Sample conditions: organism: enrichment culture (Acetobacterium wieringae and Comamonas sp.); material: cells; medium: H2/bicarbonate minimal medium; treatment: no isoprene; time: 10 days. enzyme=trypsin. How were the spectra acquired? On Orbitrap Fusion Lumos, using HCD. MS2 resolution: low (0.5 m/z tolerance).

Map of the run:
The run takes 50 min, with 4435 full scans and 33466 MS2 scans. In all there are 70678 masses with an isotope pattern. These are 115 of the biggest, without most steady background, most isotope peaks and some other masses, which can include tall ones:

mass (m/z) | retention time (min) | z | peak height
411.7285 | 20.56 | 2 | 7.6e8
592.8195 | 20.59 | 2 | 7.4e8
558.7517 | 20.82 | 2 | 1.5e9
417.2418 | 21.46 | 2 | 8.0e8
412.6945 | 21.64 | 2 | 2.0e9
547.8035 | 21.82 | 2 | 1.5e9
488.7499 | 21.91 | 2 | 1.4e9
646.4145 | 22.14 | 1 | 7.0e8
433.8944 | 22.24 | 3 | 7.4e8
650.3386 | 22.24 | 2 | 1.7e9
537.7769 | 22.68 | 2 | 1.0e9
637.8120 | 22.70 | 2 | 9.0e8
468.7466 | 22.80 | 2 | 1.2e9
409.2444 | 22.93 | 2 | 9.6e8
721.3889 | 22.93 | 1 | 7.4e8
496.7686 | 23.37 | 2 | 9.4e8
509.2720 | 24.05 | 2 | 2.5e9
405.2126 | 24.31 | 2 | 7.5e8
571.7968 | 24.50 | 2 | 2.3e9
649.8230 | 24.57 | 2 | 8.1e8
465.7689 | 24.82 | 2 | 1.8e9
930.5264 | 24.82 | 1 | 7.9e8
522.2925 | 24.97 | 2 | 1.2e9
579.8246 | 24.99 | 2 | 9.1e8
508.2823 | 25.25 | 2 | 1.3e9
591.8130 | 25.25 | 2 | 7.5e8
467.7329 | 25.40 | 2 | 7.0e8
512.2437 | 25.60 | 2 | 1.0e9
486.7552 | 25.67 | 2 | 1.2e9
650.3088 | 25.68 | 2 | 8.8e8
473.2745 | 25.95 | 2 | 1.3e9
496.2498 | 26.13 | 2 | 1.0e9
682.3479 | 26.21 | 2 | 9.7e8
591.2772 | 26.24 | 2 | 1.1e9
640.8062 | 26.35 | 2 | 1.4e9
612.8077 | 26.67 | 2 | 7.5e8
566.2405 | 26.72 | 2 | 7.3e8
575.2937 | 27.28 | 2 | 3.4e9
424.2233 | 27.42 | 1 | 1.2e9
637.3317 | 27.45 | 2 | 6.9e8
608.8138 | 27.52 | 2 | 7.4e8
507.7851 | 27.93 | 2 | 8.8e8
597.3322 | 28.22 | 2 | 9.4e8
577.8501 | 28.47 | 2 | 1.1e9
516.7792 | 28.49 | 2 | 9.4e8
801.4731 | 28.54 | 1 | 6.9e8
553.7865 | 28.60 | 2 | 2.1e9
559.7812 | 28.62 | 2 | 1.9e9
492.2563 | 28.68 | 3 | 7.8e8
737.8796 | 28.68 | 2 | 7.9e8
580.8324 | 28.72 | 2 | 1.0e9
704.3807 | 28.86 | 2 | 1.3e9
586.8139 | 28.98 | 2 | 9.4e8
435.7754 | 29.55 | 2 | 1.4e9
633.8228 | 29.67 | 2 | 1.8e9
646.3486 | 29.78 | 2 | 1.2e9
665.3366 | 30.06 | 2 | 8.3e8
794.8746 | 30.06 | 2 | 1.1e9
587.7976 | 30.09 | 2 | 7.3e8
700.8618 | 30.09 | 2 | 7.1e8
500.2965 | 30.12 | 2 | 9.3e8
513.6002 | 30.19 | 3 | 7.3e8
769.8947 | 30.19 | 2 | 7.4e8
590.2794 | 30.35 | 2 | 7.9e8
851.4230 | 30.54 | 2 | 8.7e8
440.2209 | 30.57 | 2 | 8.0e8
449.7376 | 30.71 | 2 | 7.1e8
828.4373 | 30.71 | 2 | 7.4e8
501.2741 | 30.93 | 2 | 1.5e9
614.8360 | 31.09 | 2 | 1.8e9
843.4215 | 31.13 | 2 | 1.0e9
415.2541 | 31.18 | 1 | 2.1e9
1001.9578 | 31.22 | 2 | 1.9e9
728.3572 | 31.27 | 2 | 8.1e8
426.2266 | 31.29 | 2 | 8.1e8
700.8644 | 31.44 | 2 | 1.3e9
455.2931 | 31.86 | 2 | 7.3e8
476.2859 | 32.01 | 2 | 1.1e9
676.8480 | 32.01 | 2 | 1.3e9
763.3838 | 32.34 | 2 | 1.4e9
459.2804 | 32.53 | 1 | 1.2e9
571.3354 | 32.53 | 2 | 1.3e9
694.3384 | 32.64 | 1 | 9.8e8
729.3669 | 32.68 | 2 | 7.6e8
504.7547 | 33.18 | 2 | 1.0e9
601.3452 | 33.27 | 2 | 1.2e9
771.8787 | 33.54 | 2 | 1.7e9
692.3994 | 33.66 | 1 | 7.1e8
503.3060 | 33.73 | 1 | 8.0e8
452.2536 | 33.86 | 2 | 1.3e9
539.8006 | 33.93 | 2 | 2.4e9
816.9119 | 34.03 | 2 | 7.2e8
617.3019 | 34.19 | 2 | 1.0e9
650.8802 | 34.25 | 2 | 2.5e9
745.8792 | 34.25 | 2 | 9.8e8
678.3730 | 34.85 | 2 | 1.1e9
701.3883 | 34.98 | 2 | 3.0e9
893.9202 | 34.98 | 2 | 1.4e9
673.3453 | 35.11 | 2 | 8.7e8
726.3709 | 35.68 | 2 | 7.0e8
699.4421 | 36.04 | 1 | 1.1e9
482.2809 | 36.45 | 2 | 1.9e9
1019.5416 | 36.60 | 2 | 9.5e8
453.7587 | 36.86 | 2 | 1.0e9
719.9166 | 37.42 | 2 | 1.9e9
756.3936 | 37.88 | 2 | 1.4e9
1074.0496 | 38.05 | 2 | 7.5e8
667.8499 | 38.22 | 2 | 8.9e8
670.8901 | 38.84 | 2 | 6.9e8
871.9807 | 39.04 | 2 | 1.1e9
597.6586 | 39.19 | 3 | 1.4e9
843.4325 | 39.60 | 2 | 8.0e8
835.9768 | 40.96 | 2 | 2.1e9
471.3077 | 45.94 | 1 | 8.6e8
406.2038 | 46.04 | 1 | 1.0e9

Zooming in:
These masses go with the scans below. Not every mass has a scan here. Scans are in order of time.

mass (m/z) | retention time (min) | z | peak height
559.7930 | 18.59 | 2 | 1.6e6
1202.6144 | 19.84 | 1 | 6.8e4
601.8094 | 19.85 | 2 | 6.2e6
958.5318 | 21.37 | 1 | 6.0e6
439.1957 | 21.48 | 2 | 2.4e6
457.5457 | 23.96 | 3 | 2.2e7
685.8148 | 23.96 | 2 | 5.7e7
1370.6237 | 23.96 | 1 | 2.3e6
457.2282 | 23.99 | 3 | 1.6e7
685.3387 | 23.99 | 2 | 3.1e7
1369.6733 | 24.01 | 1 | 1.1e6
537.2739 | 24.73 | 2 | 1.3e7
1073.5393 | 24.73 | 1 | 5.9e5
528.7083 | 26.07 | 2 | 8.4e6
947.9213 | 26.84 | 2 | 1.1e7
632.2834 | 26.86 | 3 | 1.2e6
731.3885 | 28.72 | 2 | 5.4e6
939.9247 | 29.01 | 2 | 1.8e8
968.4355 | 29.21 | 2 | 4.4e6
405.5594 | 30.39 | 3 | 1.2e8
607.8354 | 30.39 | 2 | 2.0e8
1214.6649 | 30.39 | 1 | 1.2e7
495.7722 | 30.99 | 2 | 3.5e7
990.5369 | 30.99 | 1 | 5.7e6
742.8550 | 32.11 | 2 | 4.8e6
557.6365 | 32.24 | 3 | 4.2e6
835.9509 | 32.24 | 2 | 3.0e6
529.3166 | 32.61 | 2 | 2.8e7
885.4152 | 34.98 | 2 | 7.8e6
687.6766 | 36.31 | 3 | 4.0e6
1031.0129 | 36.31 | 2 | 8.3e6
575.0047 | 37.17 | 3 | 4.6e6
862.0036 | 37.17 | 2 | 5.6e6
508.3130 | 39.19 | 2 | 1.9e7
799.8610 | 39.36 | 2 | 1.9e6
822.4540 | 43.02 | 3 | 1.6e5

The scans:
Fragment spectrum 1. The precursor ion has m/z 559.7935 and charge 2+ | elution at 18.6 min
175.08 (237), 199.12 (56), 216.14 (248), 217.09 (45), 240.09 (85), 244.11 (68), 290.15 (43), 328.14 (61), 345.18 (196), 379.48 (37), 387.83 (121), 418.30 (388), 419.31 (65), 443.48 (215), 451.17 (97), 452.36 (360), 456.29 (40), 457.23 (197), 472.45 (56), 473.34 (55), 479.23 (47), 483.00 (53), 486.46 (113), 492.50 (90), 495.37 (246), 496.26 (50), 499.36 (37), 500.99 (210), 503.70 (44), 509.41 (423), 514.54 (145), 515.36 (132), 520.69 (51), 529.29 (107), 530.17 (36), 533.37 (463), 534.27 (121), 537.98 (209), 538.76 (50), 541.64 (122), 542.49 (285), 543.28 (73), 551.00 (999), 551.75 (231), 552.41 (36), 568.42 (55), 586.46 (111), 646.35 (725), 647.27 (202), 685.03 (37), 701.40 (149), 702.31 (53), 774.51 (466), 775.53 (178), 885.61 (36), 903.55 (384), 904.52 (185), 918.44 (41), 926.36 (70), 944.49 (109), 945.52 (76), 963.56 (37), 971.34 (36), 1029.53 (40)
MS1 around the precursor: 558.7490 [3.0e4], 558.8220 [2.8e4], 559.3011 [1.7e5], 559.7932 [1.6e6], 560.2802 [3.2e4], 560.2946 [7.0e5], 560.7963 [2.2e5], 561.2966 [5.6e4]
Match: TNEKLDKDR
Match probability: 99%
Not ruled out: none
Peak labels: y1 = 175.08, b2-17 = 199.12, b2 = 216.14, y2 = 290.15, b3-17 = 328.14, b3 = 345.18, y6(2+) = 387.83, y3 = 418.30, y3 13C = 419.31, y7-18(2+) = 443.48, y7(2+) = 452.36, b4-17 = 456.29, y8(2+) = 509.41, y4 = 533.37, y4 13C = 534.27, precursor-18(2+) = 551.00, b5-18 = 568.42, b5 = 586.46, y5 = 646.35, y5 13C = 647.27, b6 = 701.40, b6 13C = 702.31, y6 = 774.51, y6 13C = 775.53, y7-18 = 885.61, y7 = 903.55, y7 13C = 904.52, b8 = 944.49, b8 13C = 945.52

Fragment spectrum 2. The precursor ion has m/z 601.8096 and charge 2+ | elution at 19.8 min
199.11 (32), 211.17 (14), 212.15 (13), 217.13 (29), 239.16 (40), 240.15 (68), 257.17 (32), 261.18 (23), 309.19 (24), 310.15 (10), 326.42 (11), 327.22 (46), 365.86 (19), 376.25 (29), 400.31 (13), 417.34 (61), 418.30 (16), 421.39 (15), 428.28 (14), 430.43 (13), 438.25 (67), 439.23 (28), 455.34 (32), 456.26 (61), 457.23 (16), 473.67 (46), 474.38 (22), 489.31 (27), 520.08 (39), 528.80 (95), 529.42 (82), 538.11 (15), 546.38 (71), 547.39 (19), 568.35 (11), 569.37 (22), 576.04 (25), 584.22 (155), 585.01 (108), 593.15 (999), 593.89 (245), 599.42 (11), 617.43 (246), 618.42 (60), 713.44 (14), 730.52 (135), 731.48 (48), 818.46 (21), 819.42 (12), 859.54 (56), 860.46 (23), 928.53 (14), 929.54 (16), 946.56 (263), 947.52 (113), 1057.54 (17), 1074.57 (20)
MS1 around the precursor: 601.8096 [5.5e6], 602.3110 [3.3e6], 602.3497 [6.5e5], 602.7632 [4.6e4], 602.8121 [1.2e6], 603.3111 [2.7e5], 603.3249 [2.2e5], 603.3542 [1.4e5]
Match: QQSEIAENRK
Match probability: 99%
Not ruled out: none
Peak labels: b2-18 = 239.16, b2-17 = 240.15, b2 = 257.17, y5(2+) = 309.19, b3-17 = 327.22, y3 = 417.34, y3 13C = 418.30, b4-18 = 455.34, b4-17 = 456.26, b4-17 13C = 457.23, b9(2+) or y9-18(2+) = 528.80, y4 = 546.38, y4 13C = 547.39, b5-18 = 568.35, b5-17 = 569.37, precursor-18(2+) = 593.15, y5 = 617.43, y5 13C = 618.42, y6 = 730.52, y6 13C = 731.48, y7 = 859.54, y7 13C = 860.46, y8 = 946.56, y8 13C = 947.52

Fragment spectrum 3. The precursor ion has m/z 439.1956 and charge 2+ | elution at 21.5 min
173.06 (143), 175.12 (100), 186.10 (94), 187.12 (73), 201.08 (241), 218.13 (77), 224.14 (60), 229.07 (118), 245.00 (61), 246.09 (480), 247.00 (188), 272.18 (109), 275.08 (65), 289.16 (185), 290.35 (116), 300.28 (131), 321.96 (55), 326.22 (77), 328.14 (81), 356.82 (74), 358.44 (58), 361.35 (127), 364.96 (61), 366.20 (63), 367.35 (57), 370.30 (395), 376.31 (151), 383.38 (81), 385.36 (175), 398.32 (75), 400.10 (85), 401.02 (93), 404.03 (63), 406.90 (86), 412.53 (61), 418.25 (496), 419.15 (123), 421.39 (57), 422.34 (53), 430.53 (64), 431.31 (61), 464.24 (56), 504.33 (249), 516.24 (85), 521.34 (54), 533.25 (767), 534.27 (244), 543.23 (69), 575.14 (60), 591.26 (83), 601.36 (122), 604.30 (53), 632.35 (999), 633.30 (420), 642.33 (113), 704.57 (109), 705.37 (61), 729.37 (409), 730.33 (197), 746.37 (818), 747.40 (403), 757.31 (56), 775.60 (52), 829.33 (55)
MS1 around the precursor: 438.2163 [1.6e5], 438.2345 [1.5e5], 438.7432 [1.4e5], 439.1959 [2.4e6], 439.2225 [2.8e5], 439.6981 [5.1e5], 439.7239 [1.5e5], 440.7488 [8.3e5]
Match: MNVDENR
Match probability: 98%
Not ruled out: none
Peak labels: y1 = 175.12, a2 = 218.13, b2-17 = 229.07, b2 = 246.09, y2-17 = 272.18, y2 = 289.16, b3-17 = 328.14, y3 = 418.25, y3 13C = 419.15, y4-17 = 516.24, y4 = 533.25, y4 13C = 534.27, y5 = 632.35, y5 13C = 633.30, y6-17 = 729.37, y6-17 13C = 730.33, y6 = 746.37, y6 13C = 747.40

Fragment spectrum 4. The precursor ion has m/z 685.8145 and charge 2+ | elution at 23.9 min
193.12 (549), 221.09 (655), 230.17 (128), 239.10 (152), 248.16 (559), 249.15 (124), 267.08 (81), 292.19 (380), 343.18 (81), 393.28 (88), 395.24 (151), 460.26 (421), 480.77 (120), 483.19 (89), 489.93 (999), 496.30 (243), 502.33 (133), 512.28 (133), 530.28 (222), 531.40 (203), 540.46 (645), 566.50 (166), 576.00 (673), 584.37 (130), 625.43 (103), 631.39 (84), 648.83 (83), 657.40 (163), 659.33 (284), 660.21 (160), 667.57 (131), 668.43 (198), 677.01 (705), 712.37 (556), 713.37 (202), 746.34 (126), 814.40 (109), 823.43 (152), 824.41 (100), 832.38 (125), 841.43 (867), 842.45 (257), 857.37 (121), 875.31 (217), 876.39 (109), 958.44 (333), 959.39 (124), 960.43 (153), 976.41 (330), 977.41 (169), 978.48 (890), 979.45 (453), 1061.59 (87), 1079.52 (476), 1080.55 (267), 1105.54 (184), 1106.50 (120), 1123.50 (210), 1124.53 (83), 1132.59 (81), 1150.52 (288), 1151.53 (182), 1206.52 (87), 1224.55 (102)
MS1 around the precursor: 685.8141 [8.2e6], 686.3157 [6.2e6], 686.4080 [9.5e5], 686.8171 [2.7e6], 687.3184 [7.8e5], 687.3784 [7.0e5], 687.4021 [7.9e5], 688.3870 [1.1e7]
Match: GYATHESETFTK
Match probability: 99%
Not ruled out: none
Peak labels: a2 = 193.12, b2 = 221.09, y2-18 = 230.17, y2 = 248.16, b3 = 292.19, b4 = 393.28, y3 = 395.24, y8(2+) = 489.93, y4 = 496.30, a5 = 502.33, b5-18 = 512.28, b5 = 530.28, y9(2+) = 540.46, y10(2+) = 576.00, y5 = 625.43, y11(2+) = 657.40, b6 = 659.33, b6 13C = 660.21, precursor-18(2+) = 677.01, y6 = 712.37, y6 13C = 713.37, b7 = 746.34, y7-18 = 823.43, y7 = 841.43, y7 13C = 842.45, b8-18 = 857.37, b8 = 875.31, b8 13C = 876.39, b9-18 = 958.44, b9-18 13C = 959.39, y8-18 = 960.43, b9 = 976.41, b9 13C = 977.41, y8 = 978.48, y8 13C = 979.45, y9 = 1079.52, y9 13C = 1080.55, b10-18 = 1105.54, b10-18 13C = 1106.50, b10 = 1123.50, b10 13C = 1124.53, y10-18 = 1132.59, y10 = 1150.52, y10 13C = 1151.53, b11-18 = 1206.52, b11 = 1224.55

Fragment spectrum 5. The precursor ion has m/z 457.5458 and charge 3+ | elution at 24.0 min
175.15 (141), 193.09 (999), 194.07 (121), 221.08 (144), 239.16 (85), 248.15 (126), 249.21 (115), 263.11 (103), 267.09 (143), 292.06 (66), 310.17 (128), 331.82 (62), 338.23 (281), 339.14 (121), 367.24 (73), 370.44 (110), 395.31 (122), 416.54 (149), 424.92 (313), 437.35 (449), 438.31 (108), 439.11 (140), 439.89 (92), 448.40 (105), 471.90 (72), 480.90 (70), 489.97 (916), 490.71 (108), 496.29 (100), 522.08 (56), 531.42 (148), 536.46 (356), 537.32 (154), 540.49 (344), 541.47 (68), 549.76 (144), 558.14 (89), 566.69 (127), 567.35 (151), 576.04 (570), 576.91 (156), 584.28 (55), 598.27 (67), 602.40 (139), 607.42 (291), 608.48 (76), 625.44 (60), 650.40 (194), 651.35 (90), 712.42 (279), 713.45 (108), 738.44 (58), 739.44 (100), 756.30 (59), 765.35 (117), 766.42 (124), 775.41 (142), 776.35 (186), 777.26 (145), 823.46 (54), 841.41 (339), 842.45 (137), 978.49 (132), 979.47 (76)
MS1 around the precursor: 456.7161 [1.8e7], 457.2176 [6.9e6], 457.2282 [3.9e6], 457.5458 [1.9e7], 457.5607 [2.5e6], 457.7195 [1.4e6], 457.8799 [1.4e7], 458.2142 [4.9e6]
Same neutral mass as scan 4, in a different charge state and at about the same time. The peaks in common include that scan's y4, y5, y6, y7, y8, y8(2+), y9(2+) and y10(2+).
Match: GYATHESETFTK
Match probability: 99%
Not ruled out: none
Peak labels: a2 = 193.09, b2 = 221.08, y2 = 248.15, b3 = 292.06, y3 = 395.31, y8-18(2+) = 480.90, y8(2+) = 489.97, y4 = 496.29, y9(2+) = 540.49, y10(2+) = 576.04, y5 = 625.44, y6 = 712.42, y6 13C = 713.45, y7-18 = 823.46, y7 = 841.41, y7 13C = 842.45, y8 = 978.49, y8 13C = 979.47

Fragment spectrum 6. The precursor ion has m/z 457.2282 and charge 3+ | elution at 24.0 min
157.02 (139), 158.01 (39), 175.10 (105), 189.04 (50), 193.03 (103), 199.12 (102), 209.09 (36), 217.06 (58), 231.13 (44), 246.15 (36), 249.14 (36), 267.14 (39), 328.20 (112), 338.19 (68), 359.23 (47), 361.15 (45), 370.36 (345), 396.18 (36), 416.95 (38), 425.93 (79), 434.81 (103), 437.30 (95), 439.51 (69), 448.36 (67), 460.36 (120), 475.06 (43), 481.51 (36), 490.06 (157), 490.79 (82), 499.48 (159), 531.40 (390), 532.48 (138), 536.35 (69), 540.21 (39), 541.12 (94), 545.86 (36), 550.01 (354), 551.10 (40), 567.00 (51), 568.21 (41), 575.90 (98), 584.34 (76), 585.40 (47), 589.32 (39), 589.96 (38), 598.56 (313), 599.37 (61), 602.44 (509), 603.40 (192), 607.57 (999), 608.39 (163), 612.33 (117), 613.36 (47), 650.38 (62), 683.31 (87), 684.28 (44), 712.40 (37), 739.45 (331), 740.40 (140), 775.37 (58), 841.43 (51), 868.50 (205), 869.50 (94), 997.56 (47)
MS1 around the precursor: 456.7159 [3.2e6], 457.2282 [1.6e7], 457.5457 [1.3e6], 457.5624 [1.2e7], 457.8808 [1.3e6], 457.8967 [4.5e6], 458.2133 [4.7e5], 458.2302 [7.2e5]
Match: GVDTEEHAATIAR
Match probability: 99%
Not ruled out: none
Peak labels: b2 or y1-18 = 157.02, y1 = 175.10, y2 = 246.15, y3 = 359.23, y7(2+) = 370.36, y8(2+) = 434.81, y4 = 460.36, y9(2+) = 499.48, y5 = 531.40, y5 13C = 532.48, y10(2+) = 550.01, y6-18 = 584.34, b12-18(2+) = 589.32, b12(2+) = 598.56, y6 = 602.44, y6 13C = 603.40, y11(2+) = 607.57, y7 = 739.45, y7 13C = 740.40, y8 = 868.50, y8 13C = 869.50, y9 = 997.56

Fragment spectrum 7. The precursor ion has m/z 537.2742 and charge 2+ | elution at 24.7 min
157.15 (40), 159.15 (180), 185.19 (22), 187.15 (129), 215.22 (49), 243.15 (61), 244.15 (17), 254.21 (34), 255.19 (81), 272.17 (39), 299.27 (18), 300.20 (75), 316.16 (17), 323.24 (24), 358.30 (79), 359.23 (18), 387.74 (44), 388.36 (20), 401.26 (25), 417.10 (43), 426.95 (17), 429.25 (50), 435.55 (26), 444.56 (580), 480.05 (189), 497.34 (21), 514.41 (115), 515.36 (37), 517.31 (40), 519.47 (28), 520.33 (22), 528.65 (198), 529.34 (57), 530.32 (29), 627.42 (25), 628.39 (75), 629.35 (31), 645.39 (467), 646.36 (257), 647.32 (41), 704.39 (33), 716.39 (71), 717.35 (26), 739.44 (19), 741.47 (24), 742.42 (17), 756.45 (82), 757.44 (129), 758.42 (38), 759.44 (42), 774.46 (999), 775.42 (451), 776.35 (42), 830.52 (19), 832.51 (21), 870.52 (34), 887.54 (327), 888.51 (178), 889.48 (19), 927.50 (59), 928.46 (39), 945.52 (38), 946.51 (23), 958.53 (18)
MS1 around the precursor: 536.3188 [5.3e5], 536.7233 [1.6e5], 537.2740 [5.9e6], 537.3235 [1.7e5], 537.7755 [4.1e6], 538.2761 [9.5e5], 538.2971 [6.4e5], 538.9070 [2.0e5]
Match: N(deam)AIEMRPNK
Match probability: 99%
Not ruled out: none
Peak labels: a2 = 159.15, b2 = 187.15, y2-18 = 243.15, a3 = 272.17, b3 = 300.20, y5(2+) = 323.24, y3 = 358.30, y3 13C = 359.23, y6(2+) = 387.74, a4 = 401.26, b4 = 429.25, y7(2+) = 444.56, y8(2+) = 480.05, y4-17 = 497.34, y4 = 514.41, y4 13C = 515.36, precursor-18(2+) = 528.65, y5-18 = 627.42, y5-17 = 628.39, y5-17 13C = 629.35, y5 = 645.39, y5 13C = 646.36, b6 = 716.39, b6 13C = 717.35, y6-18 = 756.45, y6-17 = 757.44, y6-17 13C = 758.42, y6 = 774.46, y6 13C = 775.42, y7-17 = 870.52, y7 = 887.54, y7 13C = 888.51, b8 = 927.50, b8 13C = 928.46

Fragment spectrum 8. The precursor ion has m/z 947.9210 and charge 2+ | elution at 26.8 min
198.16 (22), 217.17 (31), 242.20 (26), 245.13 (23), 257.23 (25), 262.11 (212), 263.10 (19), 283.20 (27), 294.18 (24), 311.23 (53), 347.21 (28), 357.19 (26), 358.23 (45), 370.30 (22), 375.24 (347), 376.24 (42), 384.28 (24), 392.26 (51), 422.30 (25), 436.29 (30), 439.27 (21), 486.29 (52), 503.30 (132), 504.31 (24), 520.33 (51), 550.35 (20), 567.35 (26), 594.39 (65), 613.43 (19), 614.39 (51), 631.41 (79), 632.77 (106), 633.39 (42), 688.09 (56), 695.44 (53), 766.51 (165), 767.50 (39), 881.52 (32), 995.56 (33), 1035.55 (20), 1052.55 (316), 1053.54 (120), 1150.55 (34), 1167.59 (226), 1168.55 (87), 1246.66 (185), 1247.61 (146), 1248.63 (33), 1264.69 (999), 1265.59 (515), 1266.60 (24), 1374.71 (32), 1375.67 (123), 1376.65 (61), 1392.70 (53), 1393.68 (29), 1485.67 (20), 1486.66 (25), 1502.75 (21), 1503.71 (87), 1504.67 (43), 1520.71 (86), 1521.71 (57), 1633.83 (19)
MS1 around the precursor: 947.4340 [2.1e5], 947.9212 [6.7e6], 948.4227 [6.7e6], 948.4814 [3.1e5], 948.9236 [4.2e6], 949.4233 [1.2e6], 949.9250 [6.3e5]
Match: M(ox)NLQQPN(deam)GNDATGTFNR
Match probability: 98%
Not ruled out: none
Peak labels: b2-17 = 245.13, b2 = 262.11, a3 = 347.21, b3-18 = 357.19, b3-17 = 358.23, b3 = 375.24, b3 13C = 376.24, y3 = 436.29, b4-17 = 486.29, b4 = 503.30, b4 13C = 504.31, y4-17 = 520.33, y5 = 594.39, b5-18 = 613.43, b5-17 = 614.39, b5 = 631.41, y12(2+) = 632.77, y6 = 695.44, y7 = 766.51, y7 13C = 767.50, y8 = 881.52, y9 = 995.56, y10-17 = 1035.55, y10 = 1052.55, y10 13C = 1053.54, y11-17 = 1150.55, y11 = 1167.59, y11 13C = 1168.55, y12-18 = 1246.66, y12 = 1264.69, y12 13C = 1265.59, y13-18 = 1374.71, y13-17 = 1375.67, y13-17 13C = 1376.65, y13 = 1392.70, y13 13C = 1393.68, y14-18 = 1502.75, y14-17 = 1503.71, y14-17 13C = 1504.67, y14 = 1520.71, y14 13C = 1521.71, y15 = 1633.83

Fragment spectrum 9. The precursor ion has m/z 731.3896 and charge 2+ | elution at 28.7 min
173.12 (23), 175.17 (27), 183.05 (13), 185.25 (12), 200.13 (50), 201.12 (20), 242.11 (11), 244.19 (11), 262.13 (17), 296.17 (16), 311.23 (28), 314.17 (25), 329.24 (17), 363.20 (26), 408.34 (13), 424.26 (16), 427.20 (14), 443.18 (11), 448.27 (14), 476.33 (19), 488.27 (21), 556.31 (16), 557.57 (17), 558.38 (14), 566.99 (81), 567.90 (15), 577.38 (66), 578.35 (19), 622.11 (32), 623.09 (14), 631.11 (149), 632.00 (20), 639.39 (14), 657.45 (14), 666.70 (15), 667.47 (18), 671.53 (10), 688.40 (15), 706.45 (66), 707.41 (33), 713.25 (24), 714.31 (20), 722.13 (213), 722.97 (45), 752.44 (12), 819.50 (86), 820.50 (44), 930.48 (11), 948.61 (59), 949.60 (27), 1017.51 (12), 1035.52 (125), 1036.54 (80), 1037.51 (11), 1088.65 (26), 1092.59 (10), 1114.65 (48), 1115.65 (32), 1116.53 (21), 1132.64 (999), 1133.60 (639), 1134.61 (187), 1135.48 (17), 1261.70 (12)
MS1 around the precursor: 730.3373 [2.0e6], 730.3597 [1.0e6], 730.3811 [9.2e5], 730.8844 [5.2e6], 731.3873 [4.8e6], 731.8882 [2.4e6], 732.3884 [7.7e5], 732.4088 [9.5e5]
Match: EAKPSELETLTSR at M+1
Match probability: 90%
Not ruled out: none
Peak labels: a2 = 173.12, y1 = 175.17, b3-18 = 311.23, y3 = 363.20, y4 = 476.33, y10(2+) = 566.99, y5 = 577.38, y5 13C = 578.35, y11(2+) = 631.11, y6 = 706.45, y6 13C = 707.41, precursor-18(2+) = 722.13, y7 = 819.50, y7 13C = 820.50, y8 = 948.61, y8 13C = 949.60, y9 = 1035.52, y9 13C = 1036.54, y10-18 = 1114.65, y10 = 1132.64, y10 13C = 1133.60

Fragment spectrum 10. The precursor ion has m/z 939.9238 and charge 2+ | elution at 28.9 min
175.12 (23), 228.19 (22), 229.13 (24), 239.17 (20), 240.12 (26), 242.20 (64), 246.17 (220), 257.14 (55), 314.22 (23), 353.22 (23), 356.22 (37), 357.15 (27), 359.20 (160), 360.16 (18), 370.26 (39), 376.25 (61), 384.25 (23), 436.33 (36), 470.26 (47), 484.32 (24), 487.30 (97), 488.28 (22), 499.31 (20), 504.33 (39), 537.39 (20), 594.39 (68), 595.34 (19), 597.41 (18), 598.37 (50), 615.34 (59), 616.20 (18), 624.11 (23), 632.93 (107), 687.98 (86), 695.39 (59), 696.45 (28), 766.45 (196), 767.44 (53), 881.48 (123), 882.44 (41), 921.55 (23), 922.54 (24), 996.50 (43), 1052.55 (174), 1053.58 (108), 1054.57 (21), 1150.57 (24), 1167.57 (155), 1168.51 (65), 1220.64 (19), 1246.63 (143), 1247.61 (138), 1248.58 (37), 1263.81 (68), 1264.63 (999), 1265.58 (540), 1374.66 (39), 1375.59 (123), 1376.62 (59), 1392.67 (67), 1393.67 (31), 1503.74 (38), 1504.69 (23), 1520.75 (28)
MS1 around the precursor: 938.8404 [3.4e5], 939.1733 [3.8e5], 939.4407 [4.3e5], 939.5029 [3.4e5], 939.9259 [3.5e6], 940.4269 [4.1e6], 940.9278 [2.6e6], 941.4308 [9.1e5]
Relative to scan 8, the neutral mass is about 15.99 Da lighter. The peaks in common include that scan's y5, y7, y8, y11, y12, y12(2+), y13 and y14. Shifted by that mass: that scan's b2 to 246.17, b3 to 359.20, b4 to 487.30, b5 to 615.34.
Match: MNLQQPNGN(deam)DATGTFNR
Match probability: 55%
Not ruled out: MNLQQPN(deam)GNDATGTFNR - 20%
Peak labels for the first candidate: y1 = 175.12, b2-18 = 228.19, b2-17 = 229.13, b2 = 246.17, b3 = 359.20, b3 13C = 360.16, y3 = 436.33, b4-17 = 470.26, b4 = 487.30, b4 13C = 488.28, y4 = 537.39, y5 = 594.39, y5 13C = 595.34, b5-18 = 597.41, b5-17 = 598.37, b5 = 615.34, b5 13C = 616.20, y12(2+) = 632.93, y13-18(2+) = 687.98, y7 = 766.45, y7 13C = 767.44, y8 = 881.48, y8 13C = 882.44, y9 = 996.50, y11-17 = 1150.57, y11 = 1167.57, y11 13C = 1168.51, y12-18 = 1246.63, y12 = 1264.63, y12 13C = 1265.58, y13-18 = 1374.66, y13-17 = 1375.59, y13-17 13C = 1376.62, y13 = 1392.67, y13 13C = 1393.67, y14-17 = 1503.74, y14-17 13C = 1504.69, y14 = 1520.75

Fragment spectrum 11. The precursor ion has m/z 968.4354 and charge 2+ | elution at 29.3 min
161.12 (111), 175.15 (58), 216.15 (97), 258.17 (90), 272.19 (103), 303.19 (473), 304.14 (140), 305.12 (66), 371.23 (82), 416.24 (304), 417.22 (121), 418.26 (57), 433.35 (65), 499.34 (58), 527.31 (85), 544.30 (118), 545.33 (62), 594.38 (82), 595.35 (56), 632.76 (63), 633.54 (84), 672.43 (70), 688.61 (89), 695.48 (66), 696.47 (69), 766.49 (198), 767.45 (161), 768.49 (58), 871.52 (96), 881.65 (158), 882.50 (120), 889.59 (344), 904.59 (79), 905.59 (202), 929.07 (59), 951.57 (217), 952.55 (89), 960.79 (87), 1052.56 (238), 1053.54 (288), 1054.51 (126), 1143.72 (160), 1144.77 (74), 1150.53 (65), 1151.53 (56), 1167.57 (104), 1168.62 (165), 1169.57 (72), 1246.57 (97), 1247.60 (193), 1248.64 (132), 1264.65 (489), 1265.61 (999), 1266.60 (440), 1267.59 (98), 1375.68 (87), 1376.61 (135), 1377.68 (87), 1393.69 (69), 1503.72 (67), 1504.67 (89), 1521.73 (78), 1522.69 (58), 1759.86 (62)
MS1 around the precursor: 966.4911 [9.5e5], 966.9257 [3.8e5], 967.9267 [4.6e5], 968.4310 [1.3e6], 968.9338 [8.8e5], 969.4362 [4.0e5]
Compared with scan 8, this peptide measures about 41.03 Da heavier. The peaks in common include scan 8's y5, y6, y7 and y10.
Match: (ac)-M(ox)NLQQPNGNDATGTFNR
Match probability: 90%
Not ruled out: none
Peak labels: y1 = 175.15, y2-17 = 272.19, b2 = 304.14, b3 = 417.22, b4-18 = 527.31, b4 = 545.33, y5 = 594.38, y6 = 695.48, y13(2+) = 696.47, y7 = 766.49, y10 = 1052.56, y12-17 = 1246.57

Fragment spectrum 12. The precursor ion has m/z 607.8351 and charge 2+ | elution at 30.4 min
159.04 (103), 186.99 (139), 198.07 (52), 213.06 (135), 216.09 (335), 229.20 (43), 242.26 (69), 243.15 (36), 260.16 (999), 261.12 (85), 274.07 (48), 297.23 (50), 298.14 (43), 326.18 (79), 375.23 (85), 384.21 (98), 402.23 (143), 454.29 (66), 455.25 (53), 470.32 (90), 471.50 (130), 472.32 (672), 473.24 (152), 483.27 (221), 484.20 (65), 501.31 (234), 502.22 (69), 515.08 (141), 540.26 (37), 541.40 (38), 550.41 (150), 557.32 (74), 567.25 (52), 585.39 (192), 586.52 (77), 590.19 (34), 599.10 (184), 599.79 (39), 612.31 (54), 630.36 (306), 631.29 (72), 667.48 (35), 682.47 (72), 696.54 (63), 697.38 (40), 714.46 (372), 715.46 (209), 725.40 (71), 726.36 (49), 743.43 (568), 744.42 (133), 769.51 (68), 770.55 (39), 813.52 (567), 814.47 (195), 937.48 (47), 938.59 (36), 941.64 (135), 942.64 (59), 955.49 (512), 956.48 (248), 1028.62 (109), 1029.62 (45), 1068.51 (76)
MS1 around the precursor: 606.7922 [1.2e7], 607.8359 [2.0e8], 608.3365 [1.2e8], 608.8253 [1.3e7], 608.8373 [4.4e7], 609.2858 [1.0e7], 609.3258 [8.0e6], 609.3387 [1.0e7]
Match: DASKVEIPDIK
Match probability: 99%
Not ruled out: none
Peak labels: a2 = 159.04, b2 = 186.99, y2-18 = 242.26, y2 = 260.16, b3 = 274.07, y3 = 375.23, b4-18 = 384.21, b4 = 402.23, y4-18 = 454.29, y8(2+) = 471.50, y4 = 472.32, y4 13C = 473.24, b5-18 = 483.27, b5 = 501.31, b5 13C = 502.22, y9(2+) = 515.08, y10(2+) = 550.41, y5 = 585.39, y5 13C = 586.52, precursor-18(2+) = 599.10, b6-18 = 612.31, b6 = 630.36, b6 13C = 631.29, y6-18 = 696.54, y6 = 714.46, y6 13C = 715.46, b7-18 = 725.40, b7 = 743.43, b7 13C = 744.42, y7 = 813.52, y7 13C = 814.47, b9-18 = 937.48, y8 = 941.64, y8 13C = 942.64, b9 = 955.49, b9 13C = 956.48, y9 = 1028.62, y9 13C = 1029.62, b10 = 1068.51

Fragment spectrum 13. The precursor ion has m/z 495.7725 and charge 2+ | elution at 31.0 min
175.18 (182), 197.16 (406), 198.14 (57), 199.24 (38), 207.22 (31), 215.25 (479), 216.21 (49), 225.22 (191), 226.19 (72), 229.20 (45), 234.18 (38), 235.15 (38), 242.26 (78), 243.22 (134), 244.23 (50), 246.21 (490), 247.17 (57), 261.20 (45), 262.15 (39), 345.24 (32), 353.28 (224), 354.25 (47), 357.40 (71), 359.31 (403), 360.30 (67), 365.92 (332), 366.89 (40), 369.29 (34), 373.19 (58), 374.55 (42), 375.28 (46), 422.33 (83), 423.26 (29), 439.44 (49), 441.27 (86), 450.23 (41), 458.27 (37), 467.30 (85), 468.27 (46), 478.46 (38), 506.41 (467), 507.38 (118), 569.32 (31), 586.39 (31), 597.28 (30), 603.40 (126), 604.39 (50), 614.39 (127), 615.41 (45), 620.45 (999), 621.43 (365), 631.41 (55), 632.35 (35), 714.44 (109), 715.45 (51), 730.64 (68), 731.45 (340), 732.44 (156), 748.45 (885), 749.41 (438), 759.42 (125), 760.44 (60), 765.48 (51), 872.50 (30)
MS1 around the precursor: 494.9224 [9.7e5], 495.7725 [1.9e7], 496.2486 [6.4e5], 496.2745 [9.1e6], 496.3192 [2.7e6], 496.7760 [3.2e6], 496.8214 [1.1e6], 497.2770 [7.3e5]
Match: ELQNFIAR
Match probability: 98%
Not ruled out: none
Peak labels: y1 = 175.18, a2 = 215.25, b2-18 = 225.22, y2-17 = 229.20, b2 = 243.22, y2 = 246.21, b3-18 = 353.28, y3 = 359.31, y3 13C = 360.30, b4-18 = 467.30, y4 = 506.41, y4 13C = 507.38, y5-17 = 603.40, b5-18 = 614.39, y5 = 620.45, y5 13C = 621.43, y6-17 = 731.45, y6-17 13C = 732.44, y6 = 748.45, y6 13C = 749.41

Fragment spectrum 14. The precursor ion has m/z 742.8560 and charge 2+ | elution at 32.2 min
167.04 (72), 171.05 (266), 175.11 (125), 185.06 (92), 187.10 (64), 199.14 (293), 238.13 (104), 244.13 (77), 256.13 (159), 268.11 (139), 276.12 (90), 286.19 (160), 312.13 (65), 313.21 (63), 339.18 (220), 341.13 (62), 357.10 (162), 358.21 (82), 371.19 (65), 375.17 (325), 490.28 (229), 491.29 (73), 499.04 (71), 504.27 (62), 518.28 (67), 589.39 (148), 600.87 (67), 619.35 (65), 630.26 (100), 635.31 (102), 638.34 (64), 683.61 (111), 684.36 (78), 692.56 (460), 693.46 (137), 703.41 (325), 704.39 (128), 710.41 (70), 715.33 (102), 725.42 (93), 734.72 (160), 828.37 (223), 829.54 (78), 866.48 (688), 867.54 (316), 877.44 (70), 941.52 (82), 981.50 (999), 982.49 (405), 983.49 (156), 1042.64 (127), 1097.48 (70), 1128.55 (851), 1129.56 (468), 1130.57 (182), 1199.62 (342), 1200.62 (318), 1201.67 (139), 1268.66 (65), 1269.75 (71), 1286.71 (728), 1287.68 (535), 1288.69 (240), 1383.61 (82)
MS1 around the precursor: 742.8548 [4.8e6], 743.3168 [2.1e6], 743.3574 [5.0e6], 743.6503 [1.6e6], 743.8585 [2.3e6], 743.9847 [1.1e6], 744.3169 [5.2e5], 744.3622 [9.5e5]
Match: TPSAFDYNVDVTR
Match probability: 99%
Not ruled out: none
Peak labels: a2 = 171.05, y1 = 175.11, b2 = 199.14, b3-18 = 268.11, y2 = 276.12, b3 = 286.19, b4-18 = 339.18, b4 = 357.10, y3 = 375.17, y4 = 490.28, b5 = 504.27, y5 = 589.39, b6 = 619.35, y12(2+) = 692.56, y6 = 703.41, y6 13C = 704.39, y7 = 866.48, y7 13C = 867.54, y8 = 981.50, y8 13C = 982.49, y9 = 1128.55, y9 13C = 1129.56, y10 = 1199.62, y10 13C = 1200.62, y11-18 = 1268.66, y11-17 = 1269.75, y11 = 1286.71, y11 13C = 1287.68, y12 = 1383.61

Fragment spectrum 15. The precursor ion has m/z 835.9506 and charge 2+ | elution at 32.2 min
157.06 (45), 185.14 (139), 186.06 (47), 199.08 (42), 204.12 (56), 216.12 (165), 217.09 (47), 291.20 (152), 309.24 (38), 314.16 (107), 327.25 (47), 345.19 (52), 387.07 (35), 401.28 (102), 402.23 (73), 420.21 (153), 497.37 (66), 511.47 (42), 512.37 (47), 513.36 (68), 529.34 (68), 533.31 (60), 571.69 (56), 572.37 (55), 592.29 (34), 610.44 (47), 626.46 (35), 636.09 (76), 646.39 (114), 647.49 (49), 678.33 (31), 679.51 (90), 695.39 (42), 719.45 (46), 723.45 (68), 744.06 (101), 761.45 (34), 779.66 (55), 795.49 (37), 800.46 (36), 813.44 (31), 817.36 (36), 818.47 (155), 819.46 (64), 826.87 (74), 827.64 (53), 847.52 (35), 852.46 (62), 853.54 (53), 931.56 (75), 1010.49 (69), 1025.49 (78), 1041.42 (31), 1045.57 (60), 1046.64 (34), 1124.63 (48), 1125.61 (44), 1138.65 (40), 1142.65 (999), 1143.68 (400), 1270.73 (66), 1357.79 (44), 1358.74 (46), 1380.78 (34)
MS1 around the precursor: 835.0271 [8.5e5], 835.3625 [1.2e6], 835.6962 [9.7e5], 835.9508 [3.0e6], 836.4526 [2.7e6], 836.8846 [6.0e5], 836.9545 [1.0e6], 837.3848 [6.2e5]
Match: LAESKPNIGDLIESGK
Match probability: 99%
Not ruled out: none
Peak labels: a2 = 157.06, b2 = 185.14, y2 = 204.12, y3 = 291.20, b3 = 314.16, b4 = 401.28, y4 = 420.21, b5-17 = 512.37, b5 = 529.34, y5 = 533.31, b6 = 626.46, y6 = 646.39, y6 13C = 647.49, y13(2+) = 679.51, b7-17 = 723.45, y14(2+) = 744.06, y7 = 761.45, y8-18 = 800.46, y8 = 818.47, y8 13C = 819.46, b8 = 853.54, y9 = 931.56, b10 = 1025.49, y10 = 1045.57, y10 13C = 1046.64, y11-18 = 1124.63, b11 = 1138.65, y11 = 1142.65, y11 13C = 1143.68, y12 = 1270.73, y13 = 1357.79, y13 13C = 1358.74, b13 = 1380.78

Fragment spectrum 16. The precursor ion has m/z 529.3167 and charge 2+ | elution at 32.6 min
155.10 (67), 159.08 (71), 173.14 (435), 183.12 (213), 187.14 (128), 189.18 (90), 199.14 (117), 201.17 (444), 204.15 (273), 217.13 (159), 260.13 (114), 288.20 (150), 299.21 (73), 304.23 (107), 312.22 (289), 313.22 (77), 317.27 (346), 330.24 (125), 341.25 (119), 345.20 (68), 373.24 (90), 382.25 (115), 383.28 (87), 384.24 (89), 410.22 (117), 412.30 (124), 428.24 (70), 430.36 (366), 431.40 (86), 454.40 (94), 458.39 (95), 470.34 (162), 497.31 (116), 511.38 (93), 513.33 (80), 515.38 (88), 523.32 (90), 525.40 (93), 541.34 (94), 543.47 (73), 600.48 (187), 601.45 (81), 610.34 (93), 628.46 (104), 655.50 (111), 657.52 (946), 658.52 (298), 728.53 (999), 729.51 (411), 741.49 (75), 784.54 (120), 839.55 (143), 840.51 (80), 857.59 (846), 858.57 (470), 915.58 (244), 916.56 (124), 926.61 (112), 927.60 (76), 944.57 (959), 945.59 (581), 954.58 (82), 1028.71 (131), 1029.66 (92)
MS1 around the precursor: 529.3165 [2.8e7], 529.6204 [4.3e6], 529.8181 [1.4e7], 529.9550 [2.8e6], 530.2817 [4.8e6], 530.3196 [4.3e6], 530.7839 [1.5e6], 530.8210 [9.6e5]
Match: LSEAGGILLGK
Match probability: 99%
Not ruled out: none
Peak labels: a2 = 173.14, b2-18 = 183.12, y2-17 = 187.14, b2 = 201.17, y2 = 204.15, y3-18 = 299.21, b3-18 = 312.22, y3 = 317.27, b3 = 330.24, a4 = 373.24, y4-18 = 412.30, y4 = 430.36, y4 13C = 431.40, b5 = 458.39, b6-18 = 497.31, b6 = 515.38, y5 = 543.47, y6 = 600.48, y6 13C = 601.45, b7-18 = 610.34, b7 = 628.46, y7 = 657.52, y7 13C = 658.52, y8 = 728.53, y8 13C = 729.51, b8 = 741.49, y9-18 = 839.55, y9 = 857.59, y9 13C = 858.57, y10-18 = 926.61, y10 = 944.57, y10 13C = 945.59

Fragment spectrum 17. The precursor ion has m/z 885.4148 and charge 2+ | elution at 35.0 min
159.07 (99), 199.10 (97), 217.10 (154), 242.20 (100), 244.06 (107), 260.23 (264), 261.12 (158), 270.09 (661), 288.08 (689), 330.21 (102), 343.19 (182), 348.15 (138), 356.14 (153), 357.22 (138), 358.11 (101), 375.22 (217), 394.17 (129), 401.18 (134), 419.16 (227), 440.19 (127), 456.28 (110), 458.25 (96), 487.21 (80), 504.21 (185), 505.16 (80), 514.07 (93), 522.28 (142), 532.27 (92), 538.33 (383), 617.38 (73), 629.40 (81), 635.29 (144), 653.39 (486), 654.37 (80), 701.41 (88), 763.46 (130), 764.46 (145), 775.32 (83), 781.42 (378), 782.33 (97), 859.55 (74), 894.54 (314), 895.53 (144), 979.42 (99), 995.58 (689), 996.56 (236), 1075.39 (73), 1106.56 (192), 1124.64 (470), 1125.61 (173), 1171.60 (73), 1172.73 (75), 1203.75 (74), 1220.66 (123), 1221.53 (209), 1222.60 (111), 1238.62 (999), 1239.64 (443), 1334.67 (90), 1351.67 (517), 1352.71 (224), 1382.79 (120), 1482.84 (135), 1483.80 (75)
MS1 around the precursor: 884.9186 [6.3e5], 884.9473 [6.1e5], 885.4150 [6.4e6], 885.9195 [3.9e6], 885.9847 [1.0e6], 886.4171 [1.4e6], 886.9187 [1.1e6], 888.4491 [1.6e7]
Match: ASEMLNETLQDYDLK
Match probability: 99%
Not ruled out: none
Peak labels: b2 = 159.07, y2-18 = 242.20, y2 = 260.23, b3-18 = 270.09, b3 = 288.08, y3 = 375.22, b4-18 = 401.18, b4 = 419.16, a5 = 504.21, b5 = 532.27, y4 = 538.33, b6-17 = 629.40, y5-18 = 635.29, y5 = 653.39, y5 13C = 654.37, y6-18 = 763.46, y6-17 = 764.46, b7 = 775.32, y6 = 781.42, y6 13C = 782.33, b8-17 = 859.55, y7 = 894.54, y7 13C = 895.53, y8 = 995.58, y8 13C = 996.56, y9-18 = 1106.56, y9 = 1124.64, y9 13C = 1125.61, y10-18 = 1220.66, y10 = 1238.62, y10 13C = 1239.64, y11-17 = 1334.67, y11 = 1351.67, y11 13C = 1352.71, y12 = 1482.84, y12 13C = 1483.80

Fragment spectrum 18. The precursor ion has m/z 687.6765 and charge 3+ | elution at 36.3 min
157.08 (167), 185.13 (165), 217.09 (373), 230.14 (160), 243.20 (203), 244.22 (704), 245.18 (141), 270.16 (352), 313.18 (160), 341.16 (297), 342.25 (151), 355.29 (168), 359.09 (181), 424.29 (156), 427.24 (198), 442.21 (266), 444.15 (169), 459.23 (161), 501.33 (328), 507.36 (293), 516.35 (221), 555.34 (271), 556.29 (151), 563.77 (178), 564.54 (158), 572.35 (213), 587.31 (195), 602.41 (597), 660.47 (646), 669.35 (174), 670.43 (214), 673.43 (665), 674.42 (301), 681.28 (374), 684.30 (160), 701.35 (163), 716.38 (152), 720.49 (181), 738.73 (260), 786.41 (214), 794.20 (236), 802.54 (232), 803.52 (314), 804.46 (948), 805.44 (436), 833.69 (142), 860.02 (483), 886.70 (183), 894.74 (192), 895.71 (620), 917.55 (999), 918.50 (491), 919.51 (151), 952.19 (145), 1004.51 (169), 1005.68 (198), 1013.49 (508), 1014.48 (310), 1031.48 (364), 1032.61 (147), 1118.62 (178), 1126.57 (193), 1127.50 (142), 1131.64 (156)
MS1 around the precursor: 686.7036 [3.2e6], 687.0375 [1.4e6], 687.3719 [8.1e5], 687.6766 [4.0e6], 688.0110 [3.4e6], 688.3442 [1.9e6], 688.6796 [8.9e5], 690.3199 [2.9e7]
Match: TDAGNLETQTIIMATGAEPK
Match probability: 99%
Not ruled out: none
Peak labels: b2 = 217.09, y2 = 244.22, b3-18 = 270.16, y3-18 = 355.29, y4-17 = 427.24, b5-17 = 442.21, b5 = 459.23, y5 = 501.33, b6-17 = 555.34, b6 = 572.35, y6 = 602.41, y7 = 673.43, y7 13C = 674.42, y13(2+) = 681.28, b7-17 = 684.30, b7 = 701.35, y8-18 = 786.41, y8 = 804.46, y8 13C = 805.44, y9 = 917.55, y9 13C = 918.50, b10 = 1031.48, b10 13C = 1032.61, b11-18 = 1126.57, b11-18 13C = 1127.50, y11 = 1131.64

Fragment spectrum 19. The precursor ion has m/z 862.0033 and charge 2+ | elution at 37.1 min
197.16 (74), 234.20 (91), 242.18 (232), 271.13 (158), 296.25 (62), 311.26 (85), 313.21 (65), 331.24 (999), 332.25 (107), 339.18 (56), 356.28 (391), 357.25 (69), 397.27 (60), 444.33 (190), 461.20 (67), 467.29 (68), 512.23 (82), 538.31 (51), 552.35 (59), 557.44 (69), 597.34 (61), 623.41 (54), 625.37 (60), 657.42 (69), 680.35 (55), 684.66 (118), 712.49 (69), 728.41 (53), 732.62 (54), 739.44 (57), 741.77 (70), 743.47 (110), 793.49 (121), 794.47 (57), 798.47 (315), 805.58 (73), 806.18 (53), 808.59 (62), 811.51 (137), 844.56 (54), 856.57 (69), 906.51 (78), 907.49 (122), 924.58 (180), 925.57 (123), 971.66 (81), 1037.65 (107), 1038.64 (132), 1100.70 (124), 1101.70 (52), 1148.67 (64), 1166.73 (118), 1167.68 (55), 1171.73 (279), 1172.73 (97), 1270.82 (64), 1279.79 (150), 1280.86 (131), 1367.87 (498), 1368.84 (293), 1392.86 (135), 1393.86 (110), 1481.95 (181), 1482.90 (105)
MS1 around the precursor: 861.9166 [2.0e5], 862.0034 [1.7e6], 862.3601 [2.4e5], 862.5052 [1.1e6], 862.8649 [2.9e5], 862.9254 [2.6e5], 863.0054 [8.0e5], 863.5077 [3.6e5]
Match: IKNPVAEDLSVIIPSK
Match probability: 99%
Not ruled out: none
Peak labels: y2 = 234.20, b2 = 242.18, y3-18 = 313.21, y3 = 331.24, b3-17 = 339.18, b3 = 356.28, b3 13C = 357.25, y4 = 444.33, b5 = 552.35, y5 = 557.44, b6 = 623.41, y13(2+) = 684.66, y7 = 743.47, y15(2+) = 805.58, y8 = 856.57, y9 = 971.66, y10 = 1100.70, y10 13C = 1101.70, b11-18 = 1148.67, b11 = 1166.73, b11 13C = 1167.68, y11 = 1171.73, y11 13C = 1172.73, y12 = 1270.82, b12 = 1279.79, b12 13C = 1280.86, y13 = 1367.87, y13 13C = 1368.84, b13 = 1392.86, b13 13C = 1393.86, y14 = 1481.95, y14 13C = 1482.90

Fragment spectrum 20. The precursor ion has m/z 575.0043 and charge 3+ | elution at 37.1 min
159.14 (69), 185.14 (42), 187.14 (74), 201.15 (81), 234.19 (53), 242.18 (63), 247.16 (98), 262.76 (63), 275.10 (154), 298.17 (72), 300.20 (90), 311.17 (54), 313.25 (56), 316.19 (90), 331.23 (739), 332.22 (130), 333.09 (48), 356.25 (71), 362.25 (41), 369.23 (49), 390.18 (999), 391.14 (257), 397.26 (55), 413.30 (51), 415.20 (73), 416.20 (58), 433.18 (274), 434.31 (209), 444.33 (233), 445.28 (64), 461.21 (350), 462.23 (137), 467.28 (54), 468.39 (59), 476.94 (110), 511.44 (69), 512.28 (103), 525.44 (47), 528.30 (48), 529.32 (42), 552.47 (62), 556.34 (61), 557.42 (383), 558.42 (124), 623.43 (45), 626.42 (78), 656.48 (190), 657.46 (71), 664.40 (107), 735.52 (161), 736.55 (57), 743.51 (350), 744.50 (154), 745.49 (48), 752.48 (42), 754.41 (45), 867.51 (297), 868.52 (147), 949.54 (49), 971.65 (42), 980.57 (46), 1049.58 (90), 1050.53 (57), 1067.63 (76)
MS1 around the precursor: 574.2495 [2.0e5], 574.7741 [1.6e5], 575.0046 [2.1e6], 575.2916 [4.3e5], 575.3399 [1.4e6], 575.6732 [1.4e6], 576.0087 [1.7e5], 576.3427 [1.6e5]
The same neutral mass as scan 19, at another charge and at about the same time. Recurring here: that scan's b5, b6, y2, y3, y4, y5, y7 and y9.
Match: IKNPVAEDLSVIIPSK
Match probability: 99%
Not ruled out: none
Peak labels: y2 = 234.19, b2 = 242.18, y3-18 = 313.25, y3 = 331.23, b3 = 356.25, y4 = 444.33, y4 13C = 445.28, b5 = 552.47, y5 = 557.42, y5 13C = 558.42, b6 = 623.43, y6 = 656.48, y6 13C = 657.46, b7-17 = 735.52, y7 = 743.51, y7 13C = 744.50, b7 = 752.48, b8 = 867.51, b8 13C = 868.52, y9 = 971.65, b9 = 980.57, b10-18 = 1049.58, b10-18 13C = 1050.53, b10 = 1067.63

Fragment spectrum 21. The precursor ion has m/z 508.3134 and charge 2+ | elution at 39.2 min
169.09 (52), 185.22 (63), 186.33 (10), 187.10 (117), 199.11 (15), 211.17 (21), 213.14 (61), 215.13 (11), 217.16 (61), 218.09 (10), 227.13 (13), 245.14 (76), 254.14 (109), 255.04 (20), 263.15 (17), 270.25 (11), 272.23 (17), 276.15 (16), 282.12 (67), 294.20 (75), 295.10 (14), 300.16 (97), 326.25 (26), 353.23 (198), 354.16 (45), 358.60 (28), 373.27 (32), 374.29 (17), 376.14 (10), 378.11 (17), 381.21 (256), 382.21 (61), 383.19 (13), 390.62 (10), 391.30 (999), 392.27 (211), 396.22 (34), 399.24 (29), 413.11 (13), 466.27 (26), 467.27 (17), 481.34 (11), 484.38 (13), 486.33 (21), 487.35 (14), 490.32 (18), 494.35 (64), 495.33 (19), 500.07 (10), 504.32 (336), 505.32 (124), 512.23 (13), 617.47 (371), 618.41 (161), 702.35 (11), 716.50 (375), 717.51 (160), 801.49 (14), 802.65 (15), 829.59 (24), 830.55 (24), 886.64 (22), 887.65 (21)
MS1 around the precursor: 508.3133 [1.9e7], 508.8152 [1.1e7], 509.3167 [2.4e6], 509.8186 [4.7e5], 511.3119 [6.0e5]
Match: EGIVLIPFK
Match probability: 99%
Not ruled out: none
Peak labels: b2-18 = 169.09, b2 = 187.10, b3-18 = 282.12, y2 = 294.20, b3 = 300.16, y3-18 = 373.27, b4-18 = 381.21, b4-18 13C = 382.21, y3 = 391.30, y3 13C = 392.27, b4 = 399.24, y4-18 = 486.33, b5-18 = 494.35, b5-18 13C = 495.33, y4 = 504.32, y4 13C = 505.32, y5 = 617.47, y5 13C = 618.41, y6 = 716.50, y6 13C = 717.51, y7 = 829.59, y8 = 886.64

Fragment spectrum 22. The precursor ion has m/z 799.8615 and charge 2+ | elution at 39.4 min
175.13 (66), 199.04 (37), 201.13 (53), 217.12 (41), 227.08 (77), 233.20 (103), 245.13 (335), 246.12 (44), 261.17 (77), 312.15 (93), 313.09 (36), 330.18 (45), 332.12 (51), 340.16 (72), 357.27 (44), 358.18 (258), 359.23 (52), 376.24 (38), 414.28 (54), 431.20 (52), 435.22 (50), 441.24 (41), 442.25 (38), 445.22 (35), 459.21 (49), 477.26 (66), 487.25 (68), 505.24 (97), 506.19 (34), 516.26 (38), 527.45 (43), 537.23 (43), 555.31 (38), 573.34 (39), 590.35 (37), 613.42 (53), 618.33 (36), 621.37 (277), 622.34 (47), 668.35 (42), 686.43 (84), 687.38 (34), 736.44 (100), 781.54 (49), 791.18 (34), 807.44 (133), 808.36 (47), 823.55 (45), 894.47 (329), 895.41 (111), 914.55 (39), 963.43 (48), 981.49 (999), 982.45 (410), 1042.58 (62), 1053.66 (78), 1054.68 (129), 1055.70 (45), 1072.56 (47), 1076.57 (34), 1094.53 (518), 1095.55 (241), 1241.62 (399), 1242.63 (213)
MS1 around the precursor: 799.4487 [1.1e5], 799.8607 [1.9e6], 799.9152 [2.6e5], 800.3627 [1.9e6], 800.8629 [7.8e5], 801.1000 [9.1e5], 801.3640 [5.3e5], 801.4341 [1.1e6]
Match: EDIFLSSADWMER
Match probability: 99%
Not ruled out: none
Peak labels: y1 = 175.13, a2 = 217.12, b2-18 = 227.08, b2 = 245.13, a3 = 330.18, b3-18 = 340.16, b3 = 358.18, b3 13C = 359.23, y3 = 435.22, a4 = 477.26, b4-18 = 487.25, b4 = 505.24, b4 13C = 506.19, a5 = 590.35, b5 = 618.33, y4 = 621.37, y4 13C = 622.34, y5 = 736.44, y6 = 807.44, y6 13C = 808.36, y7 = 894.47, y7 13C = 895.41, y8-18 = 963.43, y8 = 981.49, y8 13C = 982.45, y9-18 = 1076.57, y9 = 1094.53, y9 13C = 1095.55, y10 = 1241.62, y10 13C = 1242.63

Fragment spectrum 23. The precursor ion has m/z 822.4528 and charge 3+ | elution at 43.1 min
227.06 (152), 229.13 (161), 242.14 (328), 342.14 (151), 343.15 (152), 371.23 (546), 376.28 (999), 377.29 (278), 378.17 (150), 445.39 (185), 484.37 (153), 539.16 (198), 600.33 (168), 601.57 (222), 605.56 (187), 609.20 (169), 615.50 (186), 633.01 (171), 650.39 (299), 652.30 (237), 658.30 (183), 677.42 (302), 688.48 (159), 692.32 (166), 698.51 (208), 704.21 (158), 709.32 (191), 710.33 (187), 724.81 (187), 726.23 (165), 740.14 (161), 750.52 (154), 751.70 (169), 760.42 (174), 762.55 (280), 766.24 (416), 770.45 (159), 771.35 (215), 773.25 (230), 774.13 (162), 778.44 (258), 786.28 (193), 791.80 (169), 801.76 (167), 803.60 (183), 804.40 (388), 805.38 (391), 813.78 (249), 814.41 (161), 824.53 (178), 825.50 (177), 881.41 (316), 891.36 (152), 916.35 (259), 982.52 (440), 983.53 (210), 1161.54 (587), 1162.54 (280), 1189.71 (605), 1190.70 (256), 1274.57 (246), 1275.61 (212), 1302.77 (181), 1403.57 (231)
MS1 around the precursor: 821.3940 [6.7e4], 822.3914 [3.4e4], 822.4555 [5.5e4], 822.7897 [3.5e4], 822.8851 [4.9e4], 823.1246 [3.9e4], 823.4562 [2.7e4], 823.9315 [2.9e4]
Match: unidentified

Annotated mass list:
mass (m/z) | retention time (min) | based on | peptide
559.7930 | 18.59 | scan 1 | TNEKLDKDR
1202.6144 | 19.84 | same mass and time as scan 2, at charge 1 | QQSEIAENRK
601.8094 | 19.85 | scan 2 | QQSEIAENRK
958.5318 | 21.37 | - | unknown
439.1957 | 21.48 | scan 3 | MNVDENR
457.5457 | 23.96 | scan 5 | GYATHESETFTK
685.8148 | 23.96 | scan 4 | GYATHESETFTK
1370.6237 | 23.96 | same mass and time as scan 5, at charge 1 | GYATHESETFTK
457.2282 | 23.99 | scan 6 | GVDTEEHAATIAR
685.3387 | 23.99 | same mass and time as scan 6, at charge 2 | GVDTEEHAATIAR
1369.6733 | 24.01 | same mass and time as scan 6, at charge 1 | GVDTEEHAATIAR
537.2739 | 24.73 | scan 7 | N(deam)AIEMRPNK
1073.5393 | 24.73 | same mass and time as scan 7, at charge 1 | N(deam)AIEMRPNK
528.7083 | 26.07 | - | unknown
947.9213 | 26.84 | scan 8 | M(ox)NLQQPN(deam)GNDATGTFNR
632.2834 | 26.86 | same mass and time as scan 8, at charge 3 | M(ox)NLQQPN(deam)GNDATGTFNR
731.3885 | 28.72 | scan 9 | EAKPSELETLTSR at M+1
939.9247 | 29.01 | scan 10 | MNLQQPNGN(deam)DATGTFNR (uncertain)
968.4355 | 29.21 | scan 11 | (ac)-M(ox)NLQQPNGNDATGTFNR
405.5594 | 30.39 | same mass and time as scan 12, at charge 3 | DASKVEIPDIK
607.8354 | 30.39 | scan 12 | DASKVEIPDIK
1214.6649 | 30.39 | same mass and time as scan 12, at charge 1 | DASKVEIPDIK
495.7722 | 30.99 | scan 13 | ELQNFIAR
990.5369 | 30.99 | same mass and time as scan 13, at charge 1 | ELQNFIAR
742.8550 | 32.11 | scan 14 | TPSAFDYNVDVTR
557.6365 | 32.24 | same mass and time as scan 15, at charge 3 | LAESKPNIGDLIESGK
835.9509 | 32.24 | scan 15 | LAESKPNIGDLIESGK
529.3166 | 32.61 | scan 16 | LSEAGGILLGK
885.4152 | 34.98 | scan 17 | ASEMLNETLQDYDLK
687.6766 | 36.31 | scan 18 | TDAGNLETQTIIMATGAEPK
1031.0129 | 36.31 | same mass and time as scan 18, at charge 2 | TDAGNLETQTIIMATGAEPK
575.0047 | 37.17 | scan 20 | IKNPVAEDLSVIIPSK
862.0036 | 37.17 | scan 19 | IKNPVAEDLSVIIPSK
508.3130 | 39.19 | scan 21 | EGIVLIPFK
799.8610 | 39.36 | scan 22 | EDIFLSSADWMER
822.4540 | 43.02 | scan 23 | unknown